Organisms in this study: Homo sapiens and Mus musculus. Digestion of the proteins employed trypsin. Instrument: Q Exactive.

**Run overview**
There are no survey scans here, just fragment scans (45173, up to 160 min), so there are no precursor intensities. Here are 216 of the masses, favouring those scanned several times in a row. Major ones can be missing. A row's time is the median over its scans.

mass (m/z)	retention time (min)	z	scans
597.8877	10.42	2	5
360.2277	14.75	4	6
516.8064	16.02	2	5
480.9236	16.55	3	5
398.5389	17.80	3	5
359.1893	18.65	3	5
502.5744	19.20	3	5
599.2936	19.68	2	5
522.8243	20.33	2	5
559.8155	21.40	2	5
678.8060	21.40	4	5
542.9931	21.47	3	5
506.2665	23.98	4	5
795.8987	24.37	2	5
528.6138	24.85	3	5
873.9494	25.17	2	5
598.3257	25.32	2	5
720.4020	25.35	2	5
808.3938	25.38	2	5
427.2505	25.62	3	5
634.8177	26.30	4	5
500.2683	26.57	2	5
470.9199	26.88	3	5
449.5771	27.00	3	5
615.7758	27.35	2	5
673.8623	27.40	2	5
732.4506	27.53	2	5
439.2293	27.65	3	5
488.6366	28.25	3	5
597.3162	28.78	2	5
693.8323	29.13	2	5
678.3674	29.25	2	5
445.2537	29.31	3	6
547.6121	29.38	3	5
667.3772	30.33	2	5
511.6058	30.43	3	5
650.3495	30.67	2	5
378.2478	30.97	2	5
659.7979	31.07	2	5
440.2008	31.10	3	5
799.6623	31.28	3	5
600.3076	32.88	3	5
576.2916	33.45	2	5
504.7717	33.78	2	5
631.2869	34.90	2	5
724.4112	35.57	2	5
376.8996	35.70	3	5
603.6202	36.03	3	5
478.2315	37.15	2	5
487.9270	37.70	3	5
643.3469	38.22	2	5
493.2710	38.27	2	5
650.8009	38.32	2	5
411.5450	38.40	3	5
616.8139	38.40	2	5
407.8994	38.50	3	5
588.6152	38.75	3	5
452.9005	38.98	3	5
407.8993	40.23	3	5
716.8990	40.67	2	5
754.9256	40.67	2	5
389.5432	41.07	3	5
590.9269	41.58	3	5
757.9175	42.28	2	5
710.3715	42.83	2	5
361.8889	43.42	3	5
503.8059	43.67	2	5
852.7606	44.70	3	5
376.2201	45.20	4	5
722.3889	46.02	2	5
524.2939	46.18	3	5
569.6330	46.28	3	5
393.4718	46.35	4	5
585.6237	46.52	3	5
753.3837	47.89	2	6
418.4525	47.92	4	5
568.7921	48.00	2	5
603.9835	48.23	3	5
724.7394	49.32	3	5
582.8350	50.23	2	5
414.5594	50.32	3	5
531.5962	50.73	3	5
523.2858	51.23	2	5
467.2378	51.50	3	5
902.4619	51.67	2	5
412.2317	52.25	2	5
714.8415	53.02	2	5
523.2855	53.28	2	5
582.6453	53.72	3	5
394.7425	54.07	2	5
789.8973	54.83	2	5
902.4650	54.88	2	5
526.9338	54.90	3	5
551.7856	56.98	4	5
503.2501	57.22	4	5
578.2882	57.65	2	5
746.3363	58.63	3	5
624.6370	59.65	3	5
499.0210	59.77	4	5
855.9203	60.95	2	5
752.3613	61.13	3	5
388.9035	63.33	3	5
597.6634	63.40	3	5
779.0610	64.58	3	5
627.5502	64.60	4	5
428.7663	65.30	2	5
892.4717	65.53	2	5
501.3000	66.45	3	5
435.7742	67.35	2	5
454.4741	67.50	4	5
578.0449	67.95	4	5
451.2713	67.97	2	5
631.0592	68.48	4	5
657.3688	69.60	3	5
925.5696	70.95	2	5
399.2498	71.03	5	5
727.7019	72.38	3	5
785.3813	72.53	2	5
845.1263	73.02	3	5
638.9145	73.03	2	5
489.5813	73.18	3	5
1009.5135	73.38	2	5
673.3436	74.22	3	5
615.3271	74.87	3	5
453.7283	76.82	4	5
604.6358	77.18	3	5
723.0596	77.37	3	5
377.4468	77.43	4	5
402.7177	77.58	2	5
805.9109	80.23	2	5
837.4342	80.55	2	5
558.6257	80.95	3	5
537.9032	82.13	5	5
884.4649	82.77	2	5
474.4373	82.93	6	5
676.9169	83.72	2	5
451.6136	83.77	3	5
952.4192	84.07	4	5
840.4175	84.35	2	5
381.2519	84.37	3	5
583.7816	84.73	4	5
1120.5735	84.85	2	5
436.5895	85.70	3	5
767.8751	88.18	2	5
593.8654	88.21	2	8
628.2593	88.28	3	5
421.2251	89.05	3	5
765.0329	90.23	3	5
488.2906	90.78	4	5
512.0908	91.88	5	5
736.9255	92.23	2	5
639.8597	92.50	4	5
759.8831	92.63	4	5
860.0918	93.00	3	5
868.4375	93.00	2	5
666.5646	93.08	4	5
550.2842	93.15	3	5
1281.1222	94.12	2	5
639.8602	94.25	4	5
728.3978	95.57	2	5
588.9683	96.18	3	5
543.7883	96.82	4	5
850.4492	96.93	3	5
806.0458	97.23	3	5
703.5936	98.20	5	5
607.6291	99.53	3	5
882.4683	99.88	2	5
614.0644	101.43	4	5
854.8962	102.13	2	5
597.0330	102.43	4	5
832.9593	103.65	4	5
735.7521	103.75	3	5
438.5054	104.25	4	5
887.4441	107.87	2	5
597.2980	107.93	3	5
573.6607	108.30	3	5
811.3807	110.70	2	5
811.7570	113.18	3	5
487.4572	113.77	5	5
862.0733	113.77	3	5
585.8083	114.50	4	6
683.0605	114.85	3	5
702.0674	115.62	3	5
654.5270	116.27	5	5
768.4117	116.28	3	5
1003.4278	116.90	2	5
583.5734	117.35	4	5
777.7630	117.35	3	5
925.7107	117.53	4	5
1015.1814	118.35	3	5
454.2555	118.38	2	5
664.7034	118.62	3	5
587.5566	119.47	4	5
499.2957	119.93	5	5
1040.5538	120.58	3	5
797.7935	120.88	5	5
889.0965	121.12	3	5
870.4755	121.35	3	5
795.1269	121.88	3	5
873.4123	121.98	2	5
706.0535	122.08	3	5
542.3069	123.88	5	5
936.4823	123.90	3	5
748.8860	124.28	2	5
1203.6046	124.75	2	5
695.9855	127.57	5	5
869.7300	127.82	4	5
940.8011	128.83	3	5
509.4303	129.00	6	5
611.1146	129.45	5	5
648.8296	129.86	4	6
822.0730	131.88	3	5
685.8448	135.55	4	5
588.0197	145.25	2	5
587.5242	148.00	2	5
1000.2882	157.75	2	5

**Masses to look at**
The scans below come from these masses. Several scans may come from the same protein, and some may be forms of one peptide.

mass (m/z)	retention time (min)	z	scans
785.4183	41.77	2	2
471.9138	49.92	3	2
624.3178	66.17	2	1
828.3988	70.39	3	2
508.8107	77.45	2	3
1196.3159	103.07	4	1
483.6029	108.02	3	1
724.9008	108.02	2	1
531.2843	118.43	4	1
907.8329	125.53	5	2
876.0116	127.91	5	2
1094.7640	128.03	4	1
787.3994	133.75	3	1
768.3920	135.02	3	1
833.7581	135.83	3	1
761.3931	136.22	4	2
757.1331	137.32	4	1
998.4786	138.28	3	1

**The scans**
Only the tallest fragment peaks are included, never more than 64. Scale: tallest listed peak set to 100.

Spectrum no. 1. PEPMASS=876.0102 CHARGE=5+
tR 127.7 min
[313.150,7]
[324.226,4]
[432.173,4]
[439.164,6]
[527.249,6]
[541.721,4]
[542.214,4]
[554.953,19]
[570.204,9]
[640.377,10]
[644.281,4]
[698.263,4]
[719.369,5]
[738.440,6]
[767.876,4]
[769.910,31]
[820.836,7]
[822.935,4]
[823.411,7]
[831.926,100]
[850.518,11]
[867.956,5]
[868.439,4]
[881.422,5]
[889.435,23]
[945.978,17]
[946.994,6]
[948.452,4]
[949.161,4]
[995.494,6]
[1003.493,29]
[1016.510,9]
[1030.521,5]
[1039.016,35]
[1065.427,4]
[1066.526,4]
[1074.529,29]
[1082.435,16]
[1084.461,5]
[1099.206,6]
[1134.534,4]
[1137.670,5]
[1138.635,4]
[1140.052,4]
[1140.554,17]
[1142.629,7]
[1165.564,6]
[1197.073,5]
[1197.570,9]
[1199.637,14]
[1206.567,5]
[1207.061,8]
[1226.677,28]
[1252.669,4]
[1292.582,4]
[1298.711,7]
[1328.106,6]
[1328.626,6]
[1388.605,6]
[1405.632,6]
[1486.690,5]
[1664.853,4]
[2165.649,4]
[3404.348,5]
Ions assigned: y6 (738.440), y10 (1252.669), y12(2+) +NA (719.369), y14(2+) +PQ (831.926), y14(3+) (554.953), y15(2+) +D (889.435), y16(2+) +I (945.978), y17(2+) +D (1003.493), y18(2+) +A (1039.016), y19(2+) +A (1074.529), y20(2+) +M (1140.052), y21(2+) +N (1197.073), y23(2+) +DF (1328.106), y28(3+) (1066.526), b4 (439.164), b5 +M (570.204), b6 +Q (698.263), b9 +QQQ (1082.435), b11 +PL (1292.582), y14-NH3(2+) (823.411), b9-NH3 (1065.427), a5 (542.214), int(PLL) (324.226), int(STQD) (432.173), y21(2+) isotope (1197.570)
Leading candidate: GSMYMQQQQPLLSTQDFNMAADIDPQNADVYHHRGQLK
ID confidence: 0.90
Source protein: Mitochondrial import receptor subunit TOM70 (TOMM70, O94826)

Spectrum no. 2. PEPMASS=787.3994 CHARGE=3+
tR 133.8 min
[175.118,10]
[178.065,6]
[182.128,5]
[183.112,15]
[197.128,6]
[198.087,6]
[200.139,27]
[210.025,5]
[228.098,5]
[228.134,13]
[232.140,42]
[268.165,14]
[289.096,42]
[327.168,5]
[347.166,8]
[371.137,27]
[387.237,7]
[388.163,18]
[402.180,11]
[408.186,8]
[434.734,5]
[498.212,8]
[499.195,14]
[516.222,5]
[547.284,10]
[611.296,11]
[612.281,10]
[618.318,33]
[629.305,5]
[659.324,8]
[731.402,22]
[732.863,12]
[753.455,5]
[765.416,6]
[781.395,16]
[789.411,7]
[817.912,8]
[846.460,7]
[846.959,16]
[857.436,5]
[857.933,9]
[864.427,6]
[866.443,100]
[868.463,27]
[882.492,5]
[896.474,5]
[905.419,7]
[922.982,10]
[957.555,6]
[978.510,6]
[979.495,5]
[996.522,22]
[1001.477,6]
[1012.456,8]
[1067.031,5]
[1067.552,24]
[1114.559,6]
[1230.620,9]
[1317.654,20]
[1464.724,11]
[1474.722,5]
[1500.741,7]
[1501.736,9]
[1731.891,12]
Ions assigned: y1 +R (175.118), y2 +G (232.140), y3 +D (347.166), y5 +SI (547.284), y6 +A (618.318), y7 +I (731.402), y8 +H (868.463), y8(2+) (434.734), y9 +Q (996.522), y10 +A (1067.552), y11 +Y (1230.620), y12 +S (1317.654), y12(2+) (659.324), y13 +F (1464.724), y13(2+) (732.863), y14(2+) +L (789.411), y15(2+) +G (817.912), y16 +P (1731.891), y16(2+) (866.443), y17(2+) +L (922.982), y19(2+) +C[+57.0215]Q (1067.031), b2 +QV (228.134), b3 +C[+57.0215] (388.163), b4 +Q (516.222), b5 +L (629.305), y9-H2O (978.510), y9-NH3 (979.495), y16-H2O(2+) (857.436), y16-NH3(2+) (857.933), b3-NH3 (371.137), b4-H2O (498.212), b4-NH3 (499.195), b5-H2O (611.296), b5-NH3 (612.281), b13-H2O (1474.722), a2 (200.139), p-H2O(3+) (781.395), int(LPG) (268.165), int(C[+57.0215]Q) (289.096), int(C[+57.0215]QL) (402.180)
Leading candidate: QVC[+57.0215]QLPGLFSYAQHIASIDGR
ID confidence: 0.99
Source protein: Mitochondrial carrier homolog 2 (MTCH2, Q9Y6C9)

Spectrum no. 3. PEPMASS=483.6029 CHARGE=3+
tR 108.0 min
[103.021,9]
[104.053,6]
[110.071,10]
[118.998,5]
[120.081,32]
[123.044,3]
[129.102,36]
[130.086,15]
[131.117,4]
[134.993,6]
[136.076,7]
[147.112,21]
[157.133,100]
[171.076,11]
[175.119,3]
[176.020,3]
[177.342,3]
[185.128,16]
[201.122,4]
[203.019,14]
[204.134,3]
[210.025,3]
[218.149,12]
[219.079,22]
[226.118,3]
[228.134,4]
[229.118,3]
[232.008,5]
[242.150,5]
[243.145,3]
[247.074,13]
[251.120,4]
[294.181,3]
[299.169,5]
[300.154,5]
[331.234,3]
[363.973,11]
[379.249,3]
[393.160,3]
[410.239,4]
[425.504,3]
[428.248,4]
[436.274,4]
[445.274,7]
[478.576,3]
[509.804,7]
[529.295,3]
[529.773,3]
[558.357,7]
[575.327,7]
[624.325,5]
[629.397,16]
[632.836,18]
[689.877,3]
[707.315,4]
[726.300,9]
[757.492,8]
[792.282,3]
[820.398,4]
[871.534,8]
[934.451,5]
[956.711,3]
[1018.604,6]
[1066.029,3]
Ions assigned: y1 +K (147.112), y2 +A (218.149), y3 +L (331.234), y4 +N (445.274), y5 +I (558.357), y6 +A (629.397), y7 +K (757.492), y7(2+) (379.249), y8 +N (871.534), y8(2+) (436.274), y9 +F (1018.604), y9(2+) (509.804), y10(2+) +M (575.327), y11(2+) +D (632.836), b2 +AI (185.128), b3 +D (300.154), b7 (820.398), y1-H2O (129.102), y1-NH3 (130.086), y2-NH3 (201.122), y4-NH3 (428.248), y11-NH3(2+) (624.325), a2 (157.133), int(DM-CO) (219.079), int(IN) (228.134), int(ID) (229.118), int(NK) (243.145), int(DM) (247.074), int(AIN) (299.169), int(MFN) (393.160), immonium M (104.053), immonium F (120.081)
Leading candidate: AIDMFNKAINLAK
ID confidence: 0.99
Source protein: Mitochondrial import receptor subunit TOM70 (TOMM70, O94826)

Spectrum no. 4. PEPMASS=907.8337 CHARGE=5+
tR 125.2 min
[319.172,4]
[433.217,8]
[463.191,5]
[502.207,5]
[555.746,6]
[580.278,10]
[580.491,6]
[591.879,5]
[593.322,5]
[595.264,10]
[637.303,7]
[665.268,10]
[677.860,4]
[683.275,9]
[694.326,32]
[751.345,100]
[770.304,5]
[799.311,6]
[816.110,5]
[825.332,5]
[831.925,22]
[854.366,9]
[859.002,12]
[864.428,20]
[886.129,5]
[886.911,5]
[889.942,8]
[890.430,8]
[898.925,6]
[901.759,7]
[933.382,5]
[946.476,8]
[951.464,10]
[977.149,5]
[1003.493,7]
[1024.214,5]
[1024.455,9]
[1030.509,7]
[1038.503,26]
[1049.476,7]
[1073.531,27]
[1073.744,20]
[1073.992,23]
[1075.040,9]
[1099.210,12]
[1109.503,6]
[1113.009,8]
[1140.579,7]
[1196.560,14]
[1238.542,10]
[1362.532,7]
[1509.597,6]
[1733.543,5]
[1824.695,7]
Ions assigned: y14(2+) (831.925), y17(2+) +DID (1003.493), b5 (595.264), b7 +MQ (854.366), b9(2+) +QQ (555.746), b10 +Q (1238.542), y18-NH3(2+) (1030.509)
Leading candidate: RGSMYMQQQQPLLSTQDFNMAADIDPQNADVYHHRGQLK picked at isotope +3
ID confidence: 0.55
Source protein: Mitochondrial import receptor subunit TOM70 (TOMM70, O94826), if the peptide is right

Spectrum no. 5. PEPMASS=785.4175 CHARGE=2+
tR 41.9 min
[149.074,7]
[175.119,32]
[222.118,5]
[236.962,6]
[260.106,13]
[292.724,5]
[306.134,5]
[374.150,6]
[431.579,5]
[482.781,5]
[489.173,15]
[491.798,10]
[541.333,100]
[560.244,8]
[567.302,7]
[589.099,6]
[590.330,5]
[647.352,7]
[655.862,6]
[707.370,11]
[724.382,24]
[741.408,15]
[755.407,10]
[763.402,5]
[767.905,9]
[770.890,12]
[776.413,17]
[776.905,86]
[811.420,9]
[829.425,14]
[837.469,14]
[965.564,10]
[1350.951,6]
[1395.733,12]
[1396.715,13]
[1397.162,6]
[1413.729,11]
Ions assigned: y1 +R (175.119), y6 (741.408), y8(2+) +KL (491.798), y9(2+) +V (541.333), y11(2+) +ND (655.862), b2 +MQ (260.106), b3 +N (374.150), b4 +D (489.173), b7 +VKL (829.425), b12 (1395.733), y6-NH3 (724.382), y7-NH3 (837.469), y8-NH3 (965.564), y10-NH3(2+) (590.330), y11-NH3(2+) (647.352), b7-H2O (811.420), p-H2O(2+) (776.413), p-NH3(2+) (776.905), int(PQGQR) (567.302)
Leading candidate: MQNDVKLPQGQRR
ID confidence: 0.99
Source protein: Mitochondrial dicarboxylate carrier (SLC25A10, Q9UBX3)

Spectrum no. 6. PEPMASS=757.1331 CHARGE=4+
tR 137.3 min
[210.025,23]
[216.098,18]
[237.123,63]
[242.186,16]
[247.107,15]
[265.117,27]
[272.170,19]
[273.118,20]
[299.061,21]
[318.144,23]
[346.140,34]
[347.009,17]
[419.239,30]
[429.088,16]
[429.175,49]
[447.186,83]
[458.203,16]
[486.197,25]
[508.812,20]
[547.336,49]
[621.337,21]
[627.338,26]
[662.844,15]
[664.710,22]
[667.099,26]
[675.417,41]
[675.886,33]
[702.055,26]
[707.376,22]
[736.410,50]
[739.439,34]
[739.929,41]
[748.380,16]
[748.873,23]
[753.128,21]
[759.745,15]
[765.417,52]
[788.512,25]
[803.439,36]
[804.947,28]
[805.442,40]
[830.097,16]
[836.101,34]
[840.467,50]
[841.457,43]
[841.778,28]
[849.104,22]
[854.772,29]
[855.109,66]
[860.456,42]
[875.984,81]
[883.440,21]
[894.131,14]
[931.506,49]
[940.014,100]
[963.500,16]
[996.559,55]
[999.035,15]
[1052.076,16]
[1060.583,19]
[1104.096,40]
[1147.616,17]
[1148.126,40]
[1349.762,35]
Ions assigned: y2 +PR (272.170), y3 +F (419.239), y4 +K (547.336), y5 +K (675.417), y6 +I (788.512), y8(2+) +EV (508.812), y11 +GFE (1349.762), y12(2+) +K (739.439), y13(2+) +M (804.947), y14(2+) +A (840.467), y15(2+) +A (875.984), y16(2+) +Q (940.014), y17(2+) +I (996.559), y17(3+) (664.710), y18(2+) +Q (1060.583), y19(2+) +S (1104.096), y19(3+) (736.410), y20(2+) +S (1147.616), y20(3+) (765.417), y21(3+) +N (803.439), y22(3+) +N (841.457), y23(3+) +G (860.456), y24(3+) +T (894.131), b3 +[-17.0265]-QAY (346.140), b4 +T (447.186), y16-NH3(2+) (931.506), y18-NH3(2+) (1052.076), b4-H2O (429.175), b5-H2O (486.197), a3 (318.144), int(SQ) (216.098), int(YT-CO) (237.123), int(IK) (242.186), int(YT-H2O) (247.107), int(YT) (265.117), int(TGN) (273.118), y13(2+) isotope (805.442), y20(2+) isotope (1148.126)
Leading candidate: [-17.0265]-QAYTGNNSSQIQAAMKGFEEVIKKFPR
ID confidence: 0.99
Source protein: Mitochondrial import receptor subunit TOM70 (TOMM70, O94826)

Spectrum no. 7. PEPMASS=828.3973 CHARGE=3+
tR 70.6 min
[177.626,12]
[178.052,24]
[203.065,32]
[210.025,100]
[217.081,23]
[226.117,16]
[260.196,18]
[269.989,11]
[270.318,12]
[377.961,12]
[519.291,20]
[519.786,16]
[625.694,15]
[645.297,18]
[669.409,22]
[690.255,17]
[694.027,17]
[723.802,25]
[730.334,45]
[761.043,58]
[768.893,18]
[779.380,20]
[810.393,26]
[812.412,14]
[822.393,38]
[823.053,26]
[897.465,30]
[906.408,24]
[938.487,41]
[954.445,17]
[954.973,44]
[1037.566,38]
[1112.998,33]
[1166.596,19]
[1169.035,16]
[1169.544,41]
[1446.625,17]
Ions assigned: y2 +LK (260.196), y7 (810.393), y8 +K (938.487), y9 +V (1037.566), y9(2+) (519.291), y10 +E (1166.596), y14(2+) (768.893), y16(2+) +KE (897.465), y17(2+) +D (954.973), y20(3+) +EDK (761.043), b2 +SD (203.065), b6 (690.255), b13 (1446.625), b13(2+) (723.802), b21(2+) (1169.035), p-H2O(3+) (822.393), b21(2+) isotope (1169.544)
Leading candidate: SDEDKDKEGEALEVKENSGYLK
ID confidence: 0.90
Source protein: Mitochondrial import receptor subunit TOM70 (TOMM70, O94826)

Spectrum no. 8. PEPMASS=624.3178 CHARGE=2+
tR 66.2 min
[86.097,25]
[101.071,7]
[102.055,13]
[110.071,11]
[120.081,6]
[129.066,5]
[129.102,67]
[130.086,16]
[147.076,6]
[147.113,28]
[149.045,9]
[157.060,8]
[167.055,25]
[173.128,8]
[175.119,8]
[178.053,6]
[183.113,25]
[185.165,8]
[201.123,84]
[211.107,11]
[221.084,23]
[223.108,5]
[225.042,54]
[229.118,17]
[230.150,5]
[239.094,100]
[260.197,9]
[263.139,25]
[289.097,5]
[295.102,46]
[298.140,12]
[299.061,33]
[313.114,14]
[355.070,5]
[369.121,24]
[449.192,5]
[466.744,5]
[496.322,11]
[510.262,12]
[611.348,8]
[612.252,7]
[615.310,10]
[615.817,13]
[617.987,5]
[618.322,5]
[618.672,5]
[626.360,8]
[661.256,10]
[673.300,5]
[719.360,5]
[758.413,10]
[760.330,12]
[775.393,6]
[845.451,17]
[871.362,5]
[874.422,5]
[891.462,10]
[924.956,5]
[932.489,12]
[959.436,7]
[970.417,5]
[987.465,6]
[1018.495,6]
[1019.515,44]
Ions assigned: y1 +K (147.113), y2 +I (260.197), y4 +HV (496.322), y5 +D (611.348), y6 +F (758.413), y7 +S (845.451), y8 +S (932.489), y8(2+) (466.744), y9 +S (1019.515), y9(2+) (510.262), b2 +EV (229.118), y1-H2O (129.102), y1-NH3 (130.086), b2-H2O (211.107), b3-H2O (298.140), b8-H2O (871.362), b9-H2O (970.417), a1 (102.055), a2 (201.123), p-H2O(2+) (615.310), immonium L/I (86.097), immonium H (110.071), immonium F (120.081), p-H2O(2+) isotope (615.817)
Leading candidate: EVSSSFDHVIK
ID confidence: 0.99
Source protein: Mitochondrial carrier homolog 2 (MTCH2, Q9Y6C9)

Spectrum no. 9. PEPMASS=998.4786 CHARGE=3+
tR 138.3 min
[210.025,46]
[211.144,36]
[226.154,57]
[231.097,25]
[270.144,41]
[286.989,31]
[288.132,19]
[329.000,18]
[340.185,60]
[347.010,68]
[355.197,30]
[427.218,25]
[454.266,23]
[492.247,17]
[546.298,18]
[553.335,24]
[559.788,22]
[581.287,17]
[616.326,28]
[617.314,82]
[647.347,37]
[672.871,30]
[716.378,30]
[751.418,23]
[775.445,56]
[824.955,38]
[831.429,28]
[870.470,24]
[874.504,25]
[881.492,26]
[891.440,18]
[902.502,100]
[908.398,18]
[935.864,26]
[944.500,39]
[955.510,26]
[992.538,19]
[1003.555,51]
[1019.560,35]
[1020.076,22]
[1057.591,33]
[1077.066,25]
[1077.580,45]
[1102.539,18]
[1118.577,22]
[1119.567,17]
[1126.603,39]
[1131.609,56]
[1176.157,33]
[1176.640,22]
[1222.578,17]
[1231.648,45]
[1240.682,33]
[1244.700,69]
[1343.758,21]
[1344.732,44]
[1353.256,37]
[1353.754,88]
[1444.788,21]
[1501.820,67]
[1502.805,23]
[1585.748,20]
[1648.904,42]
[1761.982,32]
Ions assigned: no assignments
Leading candidate: unknown

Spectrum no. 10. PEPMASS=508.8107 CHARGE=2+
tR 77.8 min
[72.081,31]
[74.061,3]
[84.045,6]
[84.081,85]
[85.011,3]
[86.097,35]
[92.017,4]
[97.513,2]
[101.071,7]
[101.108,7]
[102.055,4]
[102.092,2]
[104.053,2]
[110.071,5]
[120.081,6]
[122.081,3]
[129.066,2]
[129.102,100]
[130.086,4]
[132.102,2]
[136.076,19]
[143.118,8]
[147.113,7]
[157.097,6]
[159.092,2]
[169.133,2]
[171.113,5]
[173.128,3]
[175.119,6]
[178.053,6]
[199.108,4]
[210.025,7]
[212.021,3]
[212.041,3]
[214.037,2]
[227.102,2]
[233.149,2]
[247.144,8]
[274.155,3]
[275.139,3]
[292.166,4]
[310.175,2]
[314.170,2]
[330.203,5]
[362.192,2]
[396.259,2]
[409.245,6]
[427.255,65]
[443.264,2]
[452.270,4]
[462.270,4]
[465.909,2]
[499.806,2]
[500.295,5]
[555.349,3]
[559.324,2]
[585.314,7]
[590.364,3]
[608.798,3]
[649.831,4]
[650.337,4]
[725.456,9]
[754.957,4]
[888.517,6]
Ions assigned: y1 +L (132.102), y2 +T (233.149), y3 +P (330.203), y4 +P (427.255), y5 +K (555.349), y7 +GL (725.456), y8 +Y (888.517), b2 +KY (292.166), b4 +GL (462.270), b5 +K (590.364), b8(2+) +PPT (443.264), y4-H2O (409.245), b2-H2O (274.155), b2-NH3 (275.139), a1 (101.108), p-H2O(2+) (499.806), p-NH3(2+) (500.295), int(GLKP) (396.259), immonium T (74.061), immonium K-NH3 (84.081), immonium L/I (86.097), immonium Y (136.076)
Leading candidate: KYGLKPPTL
ID confidence: 0.99
Source protein: Mitochondrial import receptor subunit TOM70 (TOMM70, O94826)

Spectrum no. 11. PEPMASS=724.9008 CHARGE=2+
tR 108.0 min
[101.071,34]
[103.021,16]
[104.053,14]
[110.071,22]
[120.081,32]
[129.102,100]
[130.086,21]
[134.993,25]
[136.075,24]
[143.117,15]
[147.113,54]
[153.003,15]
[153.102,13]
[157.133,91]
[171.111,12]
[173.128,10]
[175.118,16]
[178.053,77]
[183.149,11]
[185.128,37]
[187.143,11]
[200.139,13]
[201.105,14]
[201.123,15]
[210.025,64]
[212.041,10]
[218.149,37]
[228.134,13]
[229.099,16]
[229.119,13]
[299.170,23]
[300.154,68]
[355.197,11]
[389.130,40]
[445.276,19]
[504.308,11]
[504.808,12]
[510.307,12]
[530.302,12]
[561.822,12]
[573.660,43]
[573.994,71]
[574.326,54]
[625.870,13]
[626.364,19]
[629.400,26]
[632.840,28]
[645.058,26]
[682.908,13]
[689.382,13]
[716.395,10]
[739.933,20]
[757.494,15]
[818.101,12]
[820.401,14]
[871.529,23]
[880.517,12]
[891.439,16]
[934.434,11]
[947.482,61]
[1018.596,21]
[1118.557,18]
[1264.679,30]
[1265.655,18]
Same neutral mass as scan 3, in a different charge state and at about the same time. Shared peaks include that scan's y1, y2, y4, y6, y7, y8, y9 and y11(2+).
Ions assigned: y1 +K (147.113), y2 +A (218.149), y4 +NL (445.276), y6 +AI (629.400), y7 +K (757.494), y8 +N (871.529), y9 +F (1018.596), y11 +DM (1264.679), y11(2+) (632.840), y12(2+) +I (689.382), b2 +AI (185.128), b3 +D (300.154), b7 (820.401), b8 +A (891.439), b10 +IN (1118.557), y1-H2O (129.102), y1-NH3 (130.086), y2-H2O (200.139), y2-NH3 (201.123), a2 (157.133), p-NH3(2+) (716.395), int(AIN) (299.170), immonium M (104.053), immonium F (120.081)
Leading candidate: AIDMFNKAINLAK
ID confidence: 0.99
Source protein: Mitochondrial import receptor subunit TOM70 (TOMM70, O94826)

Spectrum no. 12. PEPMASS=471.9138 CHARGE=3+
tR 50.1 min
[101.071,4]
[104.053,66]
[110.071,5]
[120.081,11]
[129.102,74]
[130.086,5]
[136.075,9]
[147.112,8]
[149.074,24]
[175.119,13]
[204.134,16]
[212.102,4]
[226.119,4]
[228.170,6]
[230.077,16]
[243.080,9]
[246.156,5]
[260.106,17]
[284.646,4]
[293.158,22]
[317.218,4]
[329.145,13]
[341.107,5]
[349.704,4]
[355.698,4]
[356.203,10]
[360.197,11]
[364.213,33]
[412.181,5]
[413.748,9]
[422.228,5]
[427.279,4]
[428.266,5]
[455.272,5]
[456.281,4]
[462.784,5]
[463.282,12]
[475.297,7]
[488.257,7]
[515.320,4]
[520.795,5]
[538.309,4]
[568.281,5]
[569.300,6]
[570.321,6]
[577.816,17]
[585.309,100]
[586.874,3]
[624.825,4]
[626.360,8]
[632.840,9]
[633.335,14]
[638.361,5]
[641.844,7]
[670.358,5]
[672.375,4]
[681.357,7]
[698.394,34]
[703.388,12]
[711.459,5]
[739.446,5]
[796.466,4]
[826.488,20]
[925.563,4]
Relative to scan 5, the neutral mass is about 156.10 Da lighter. Recurring here: scan 5's b2 and y1. Shifted by that mass, divided by the ion's charge: scan 5's y6 to 585.309 (y5 here), y8(2+) to 413.748 (y7(2+) here), y9(2+) to 463.282 (y8(2+) here), y11(2+) to 577.816 (y10(2+) here).
Ions assigned: y1 +R (175.119), y3 +GQ (360.197), y4 +Q (488.257), y5 +P (585.309), y5(2+) (293.158), y6 +L (698.394), y6(2+) (349.704), y7 +K (826.488), y7(2+) (413.748), y8 +V (925.563), y8(2+) (463.282), y9(2+) +D (520.795), y10(2+) +N (577.816), y11(2+) +Q (641.844), b2 +MQ (260.106), y5-NH3 (568.281), y5-NH3(2+) (284.646), y10-NH3(2+) (569.300), y11-H2O(2+) (632.840), y11-NH3(2+) (633.335), b2-NH3 (243.080), int(PQ) (226.119), int(VK) (228.170), int(ND) (230.077), int(NDV) (329.145), int(DVKL) (456.281), immonium Q (101.071), immonium M (104.053)
Leading candidate: MQNDVKLPQGQR
ID confidence: 0.99
Source protein: Mitochondrial dicarboxylate carrier (SLC25A10, Q9UBX3)

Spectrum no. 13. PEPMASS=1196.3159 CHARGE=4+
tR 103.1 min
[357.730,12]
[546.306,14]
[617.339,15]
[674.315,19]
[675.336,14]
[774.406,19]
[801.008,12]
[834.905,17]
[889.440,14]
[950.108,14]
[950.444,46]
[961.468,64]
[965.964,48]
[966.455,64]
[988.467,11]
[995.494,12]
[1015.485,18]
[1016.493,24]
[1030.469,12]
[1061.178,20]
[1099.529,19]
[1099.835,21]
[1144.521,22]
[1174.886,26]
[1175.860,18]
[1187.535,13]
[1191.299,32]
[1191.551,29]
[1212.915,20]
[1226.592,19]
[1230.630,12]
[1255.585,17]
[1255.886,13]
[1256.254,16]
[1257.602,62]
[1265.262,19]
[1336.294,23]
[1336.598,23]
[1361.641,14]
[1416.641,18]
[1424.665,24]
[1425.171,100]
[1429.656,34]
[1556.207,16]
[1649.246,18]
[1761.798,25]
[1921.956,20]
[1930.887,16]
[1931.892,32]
Ions assigned: no assignments
Leading candidate: unidentified

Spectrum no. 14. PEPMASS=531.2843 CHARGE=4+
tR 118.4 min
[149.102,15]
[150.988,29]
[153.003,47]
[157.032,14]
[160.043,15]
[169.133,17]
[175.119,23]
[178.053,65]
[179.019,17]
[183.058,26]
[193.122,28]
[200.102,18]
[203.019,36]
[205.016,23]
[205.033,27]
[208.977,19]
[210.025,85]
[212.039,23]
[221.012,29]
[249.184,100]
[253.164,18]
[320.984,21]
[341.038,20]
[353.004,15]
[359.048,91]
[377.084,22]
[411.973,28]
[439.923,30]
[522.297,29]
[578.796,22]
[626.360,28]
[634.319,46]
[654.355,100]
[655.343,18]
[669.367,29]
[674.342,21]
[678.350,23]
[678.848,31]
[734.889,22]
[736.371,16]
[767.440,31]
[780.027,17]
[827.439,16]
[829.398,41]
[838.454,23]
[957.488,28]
Ions assigned: y1 +R (175.119), y4 +ALY (522.297), y5 +F (669.367), y6 +C[+57.0215] (829.398), y7 +K (957.488), y9(2+) +AQ (578.796), y11(2+) +AQ (678.350), y12(2+) +L (734.889), b6 (654.355), b7 +L (767.440), y10-NH3(2+) (634.319), b2-NH3 (253.164), b15-H2O(2+) (827.439), a6 (626.360), y11(2+) isotope (678.848)
Leading candidate: LRPESALAQAQKC[+57.0215]FALYR
ID confidence: 0.90
Source protein: Mitochondrial import receptor subunit TOM70 (TOMM70, O94826)

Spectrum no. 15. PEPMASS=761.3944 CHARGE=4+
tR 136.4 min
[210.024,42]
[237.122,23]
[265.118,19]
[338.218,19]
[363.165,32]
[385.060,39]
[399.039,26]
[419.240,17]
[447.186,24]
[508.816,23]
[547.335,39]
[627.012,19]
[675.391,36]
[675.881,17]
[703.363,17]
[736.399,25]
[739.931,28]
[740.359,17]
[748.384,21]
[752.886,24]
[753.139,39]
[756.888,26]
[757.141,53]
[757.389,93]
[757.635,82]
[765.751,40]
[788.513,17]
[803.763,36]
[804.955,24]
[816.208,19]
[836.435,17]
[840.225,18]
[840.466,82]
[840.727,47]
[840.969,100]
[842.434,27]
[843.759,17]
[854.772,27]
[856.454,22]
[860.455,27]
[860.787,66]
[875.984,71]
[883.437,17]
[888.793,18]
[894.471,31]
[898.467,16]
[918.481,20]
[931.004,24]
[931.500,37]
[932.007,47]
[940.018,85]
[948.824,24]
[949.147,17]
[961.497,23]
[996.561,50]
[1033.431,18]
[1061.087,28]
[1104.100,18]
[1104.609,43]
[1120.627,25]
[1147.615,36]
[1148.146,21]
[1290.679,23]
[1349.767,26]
Against scan 6, the neutral mass is about 17.05 Da heavier. The peaks in common include scan 6's y14(2+), y15(2+), y16(2+), y17(2+), y19(2+), y19(3+), y20(2+) and y23(3+).
Ions assigned: y3 +FPR (419.240), y4 +K (547.335), y5(2+) +K (338.218), y6 +I (788.513), y8(2+) +EV (508.816), y11 +GFE (1349.767), y11(2+) (675.391), y13(2+) +MK (804.955), y14(2+) +A (840.466), y15(2+) +A (875.984), y16(2+) +Q (940.018), y16(3+) (627.012), y17(2+) +I (996.561), y19(2+) +SQ (1104.100), y19(3+) (736.399), y20(2+) +S (1147.615), y23(3+) +GNN (860.455), b3 +QAY (363.165), y16-H2O(2+) (931.004), y16-NH3(2+) (931.500), b4-NH3 (447.186), b10-H2O (1033.431), p-H2O(4+) (756.888), p-NH3(4+) (757.141), p-NH3(4+) isotope (757.389), p-NH3(4+) 2nd isotope (757.635), y14(2+) isotope (840.969), y23(3+) isotope (860.787), y16-NH3(2+) isotope (932.007), y19(2+) isotope (1104.609)
Leading candidate: QAYTGNNSSQIQAAMKGFEEVIKKFPR
ID confidence: 0.99
Source protein: Mitochondrial import receptor subunit TOM70 (TOMM70, O94826)

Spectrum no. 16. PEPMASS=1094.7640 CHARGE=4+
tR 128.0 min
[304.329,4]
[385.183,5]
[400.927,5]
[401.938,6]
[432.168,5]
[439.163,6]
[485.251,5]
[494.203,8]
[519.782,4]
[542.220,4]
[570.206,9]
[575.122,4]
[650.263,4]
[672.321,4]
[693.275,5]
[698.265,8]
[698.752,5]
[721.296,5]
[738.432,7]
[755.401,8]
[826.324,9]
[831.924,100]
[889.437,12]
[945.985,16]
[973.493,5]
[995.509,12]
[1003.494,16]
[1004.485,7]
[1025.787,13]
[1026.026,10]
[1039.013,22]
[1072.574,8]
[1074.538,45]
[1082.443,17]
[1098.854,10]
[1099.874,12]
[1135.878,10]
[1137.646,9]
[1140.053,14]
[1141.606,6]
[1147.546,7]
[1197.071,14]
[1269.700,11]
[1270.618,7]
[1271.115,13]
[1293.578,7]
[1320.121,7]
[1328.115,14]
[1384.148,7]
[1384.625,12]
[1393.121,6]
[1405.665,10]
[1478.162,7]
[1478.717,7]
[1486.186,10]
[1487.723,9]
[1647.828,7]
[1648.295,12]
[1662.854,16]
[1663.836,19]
The same neutral mass as scan 1, in a different charge state and at about the same time. Shared peaks include scan 1's y15(2+), y16(2+), y17(2+), y18(2+), y19(2+), y20(2+), y21(2+) and y23(2+).
Ions assigned: y6 (738.432), y8(2+) +YH (519.782), y9 +V (1137.646), y14 (1662.854), y14(2+) (831.924), y15(2+) +D (889.437), y16(2+) +I (945.985), y17(2+) +D (1003.494), y18(2+) +A (1039.013), y19(2+) +A (1074.538), y20(2+) +M (1140.053), y21(2+) +N (1197.071), y22(2+) +F (1270.618), y23(2+) +D (1328.115), y26(2+) +STQ (1486.186), y29(2+) +PLL (1647.828), y29(3+) (1098.854), b4 (439.163), b5 +M (570.206), b6 +Q (698.265), b7 +Q (826.324), b9 +QQ (1082.443), b12 +PLL (1405.665), int(QQQ) (385.183), y22(2+) isotope (1271.115)
Leading candidate: GSMYMQQQQPLLSTQDFNMAADIDPQNADVYHHRGQLK
ID confidence: 0.99
Source protein: Mitochondrial import receptor subunit TOM70 (TOMM70, O94826)

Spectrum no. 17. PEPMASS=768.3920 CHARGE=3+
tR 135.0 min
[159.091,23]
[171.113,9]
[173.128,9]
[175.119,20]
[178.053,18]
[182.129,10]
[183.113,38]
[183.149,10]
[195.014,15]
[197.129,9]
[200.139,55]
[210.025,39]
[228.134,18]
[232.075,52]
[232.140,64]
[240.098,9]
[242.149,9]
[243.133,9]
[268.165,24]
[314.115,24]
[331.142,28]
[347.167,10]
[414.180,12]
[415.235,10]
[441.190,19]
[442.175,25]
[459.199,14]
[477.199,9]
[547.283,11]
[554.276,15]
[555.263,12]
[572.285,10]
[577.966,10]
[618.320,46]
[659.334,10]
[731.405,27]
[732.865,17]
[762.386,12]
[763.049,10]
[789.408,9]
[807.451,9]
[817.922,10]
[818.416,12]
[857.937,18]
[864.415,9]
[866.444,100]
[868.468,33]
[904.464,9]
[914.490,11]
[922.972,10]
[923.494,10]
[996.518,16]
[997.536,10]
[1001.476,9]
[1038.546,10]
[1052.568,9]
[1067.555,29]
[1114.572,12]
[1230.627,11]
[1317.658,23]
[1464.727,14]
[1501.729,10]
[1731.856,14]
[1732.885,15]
Relative to scan 2, this peptide measures about 57.02 Da lighter. The peaks in common include that scan's y12(2+), y13, y13(2+), y14(2+), y15(2+), y16, y16(2+) and y17(2+). Moved by the same mass: that scan's b3 to 331.142, b4 to 459.199, b5 to 572.285.
Ions assigned: y1 +R (175.119), y2 +G (232.140), y3 +D (347.167), y5 +SI (547.283), y6 +A (618.320), y7 +I (731.405), y8 +H (868.468), y9 +Q (996.518), y10 +A (1067.555), y11 +Y (1230.627), y12 +S (1317.658), y12(2+) (659.334), y13 +F (1464.727), y13(2+) (732.865), y14(2+) +L (789.408), y15(2+) +G (817.922), y16 +P (1731.856), y16(2+) (866.444), y17(2+) +L (922.972), b2 +QV (228.134), b3 +C (331.142), b4 +Q (459.199), b5 +L (572.285), y16-NH3(2+) (857.937), y17-NH3(2+) (914.490), b3-NH3 (314.115), b4-H2O (441.190), b4-NH3 (442.175), b5-H2O (554.276), b5-NH3 (555.263), a2 (200.139), p-H2O(3+) (762.386), int(GL) (171.113), int(CQ) (232.075), int(QL) (242.149), int(LPG) (268.165), int(PGLF) (415.235)
Leading candidate: QVCQLPGLFSYAQHIASIDGR
ID confidence: 0.99
Source protein: Mitochondrial carrier homolog 2 (MTCH2, Q9Y6C9)

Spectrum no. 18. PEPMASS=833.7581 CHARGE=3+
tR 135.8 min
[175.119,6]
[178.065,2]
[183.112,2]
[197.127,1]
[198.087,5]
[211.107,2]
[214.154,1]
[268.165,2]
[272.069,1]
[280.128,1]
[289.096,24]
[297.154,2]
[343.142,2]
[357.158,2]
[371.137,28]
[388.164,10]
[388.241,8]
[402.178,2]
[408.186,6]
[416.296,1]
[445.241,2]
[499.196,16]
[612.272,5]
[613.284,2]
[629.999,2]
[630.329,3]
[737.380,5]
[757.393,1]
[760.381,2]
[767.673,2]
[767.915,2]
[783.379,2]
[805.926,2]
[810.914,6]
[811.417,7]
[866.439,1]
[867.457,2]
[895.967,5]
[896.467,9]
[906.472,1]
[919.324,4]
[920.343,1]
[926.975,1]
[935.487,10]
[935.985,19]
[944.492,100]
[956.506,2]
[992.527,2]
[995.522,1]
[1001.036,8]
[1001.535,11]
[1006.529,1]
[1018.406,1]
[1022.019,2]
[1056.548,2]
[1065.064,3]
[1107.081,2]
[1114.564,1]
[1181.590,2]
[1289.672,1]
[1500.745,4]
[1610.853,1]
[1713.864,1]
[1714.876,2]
Ions assigned: y1 +R (175.119), y3 +GR (388.241), y13(2+) (737.380), y14(2+) +F (810.914), y15(2+) +L (867.457), y16(2+) +G (895.967), y17(2+) +P (944.492), y18(2+) +L (1001.036), y19(2+) +Q (1065.064), b2 +[-17.0265]-QV (211.107), b3 +C[+57.0215] (371.137), b4 +Q (499.196), y7-NH3 (757.393), y17-H2O(2+) (935.487), y17-NH3(2+) (935.985), y18-NH3(2+) (992.527), y19-NH3(2+) (1056.548), a2 (183.112), a3 (343.142), int(LPG) (268.165), int(C[+57.0215]Q) (289.096), int(VC[+57.0215]Q) (388.164), int(C[+57.0215]QL) (402.178), y14(2+) isotope (811.417), y16(2+) isotope (896.467), y18(2+) isotope (1001.535)
Leading candidate: [-17.0265]-QVC[+57.0215]QLPGLFSYAQHIASIDGRR
ID confidence: 0.90
Source protein: Mitochondrial carrier homolog 2 (MTCH2, Q9Y6C9)

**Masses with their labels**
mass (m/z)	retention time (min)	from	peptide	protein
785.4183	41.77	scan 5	MQNDVKLPQGQRR	SLC25A10
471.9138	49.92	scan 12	MQNDVKLPQGQR	SLC25A10
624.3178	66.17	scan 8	EVSSSFDHVIK	MTCH2
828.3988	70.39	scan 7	SDEDKDKEGEALEVKENSGYLK	TOMM70
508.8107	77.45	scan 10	KYGLKPPTL	TOMM70
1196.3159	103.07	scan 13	unknown	-
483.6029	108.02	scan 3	AIDMFNKAINLAK	TOMM70
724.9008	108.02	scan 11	AIDMFNKAINLAK	TOMM70
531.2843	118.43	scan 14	LRPESALAQAQKC[+57.0215]FALYR	TOMM70
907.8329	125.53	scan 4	RGSMYMQQQQPLLSTQDFNMAADIDPQNADVYHHRGQLK picked at isotope +3 (uncertain)	TOMM70, if the peptide is right
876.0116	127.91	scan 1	GSMYMQQQQPLLSTQDFNMAADIDPQNADVYHHRGQLK	TOMM70
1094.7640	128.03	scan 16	GSMYMQQQQPLLSTQDFNMAADIDPQNADVYHHRGQLK	TOMM70
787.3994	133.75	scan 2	QVC[+57.0215]QLPGLFSYAQHIASIDGR	MTCH2
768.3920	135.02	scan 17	QVCQLPGLFSYAQHIASIDGR	MTCH2
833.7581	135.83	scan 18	[-17.0265]-QVC[+57.0215]QLPGLFSYAQHIASIDGRR	MTCH2
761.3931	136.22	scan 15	QAYTGNNSSQIQAAMKGFEEVIKKFPR	TOMM70
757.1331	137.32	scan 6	[-17.0265]-QAYTGNNSSQIQAAMKGFEEVIKKFPR	TOMM70
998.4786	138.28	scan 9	unknown	-

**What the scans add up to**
- Scans 1, 3, 6, 7, 10, 11, 14, 15 and 16: 6 peptides of Mitochondrial import receptor subunit TOM70 (TOMM70, O94826). These scans cover residues 279-300, 374-411, 430-474, 564-576 and 600-608 of its 608 residues. Scan 4 may belong here too.
- Scans 2, 8, 17 and 18: 3 peptides of Mitochondrial carrier homolog 2 (MTCH2, Q9Y6C9). These scans cover residues 47-68 and 112-122 of its 303 residues.
- Scans 5 and 12: 2 peptides of Mitochondrial dicarboxylate carrier (SLC25A10, Q9UBX3). These scans cover residues 127-139 of its 287 residues.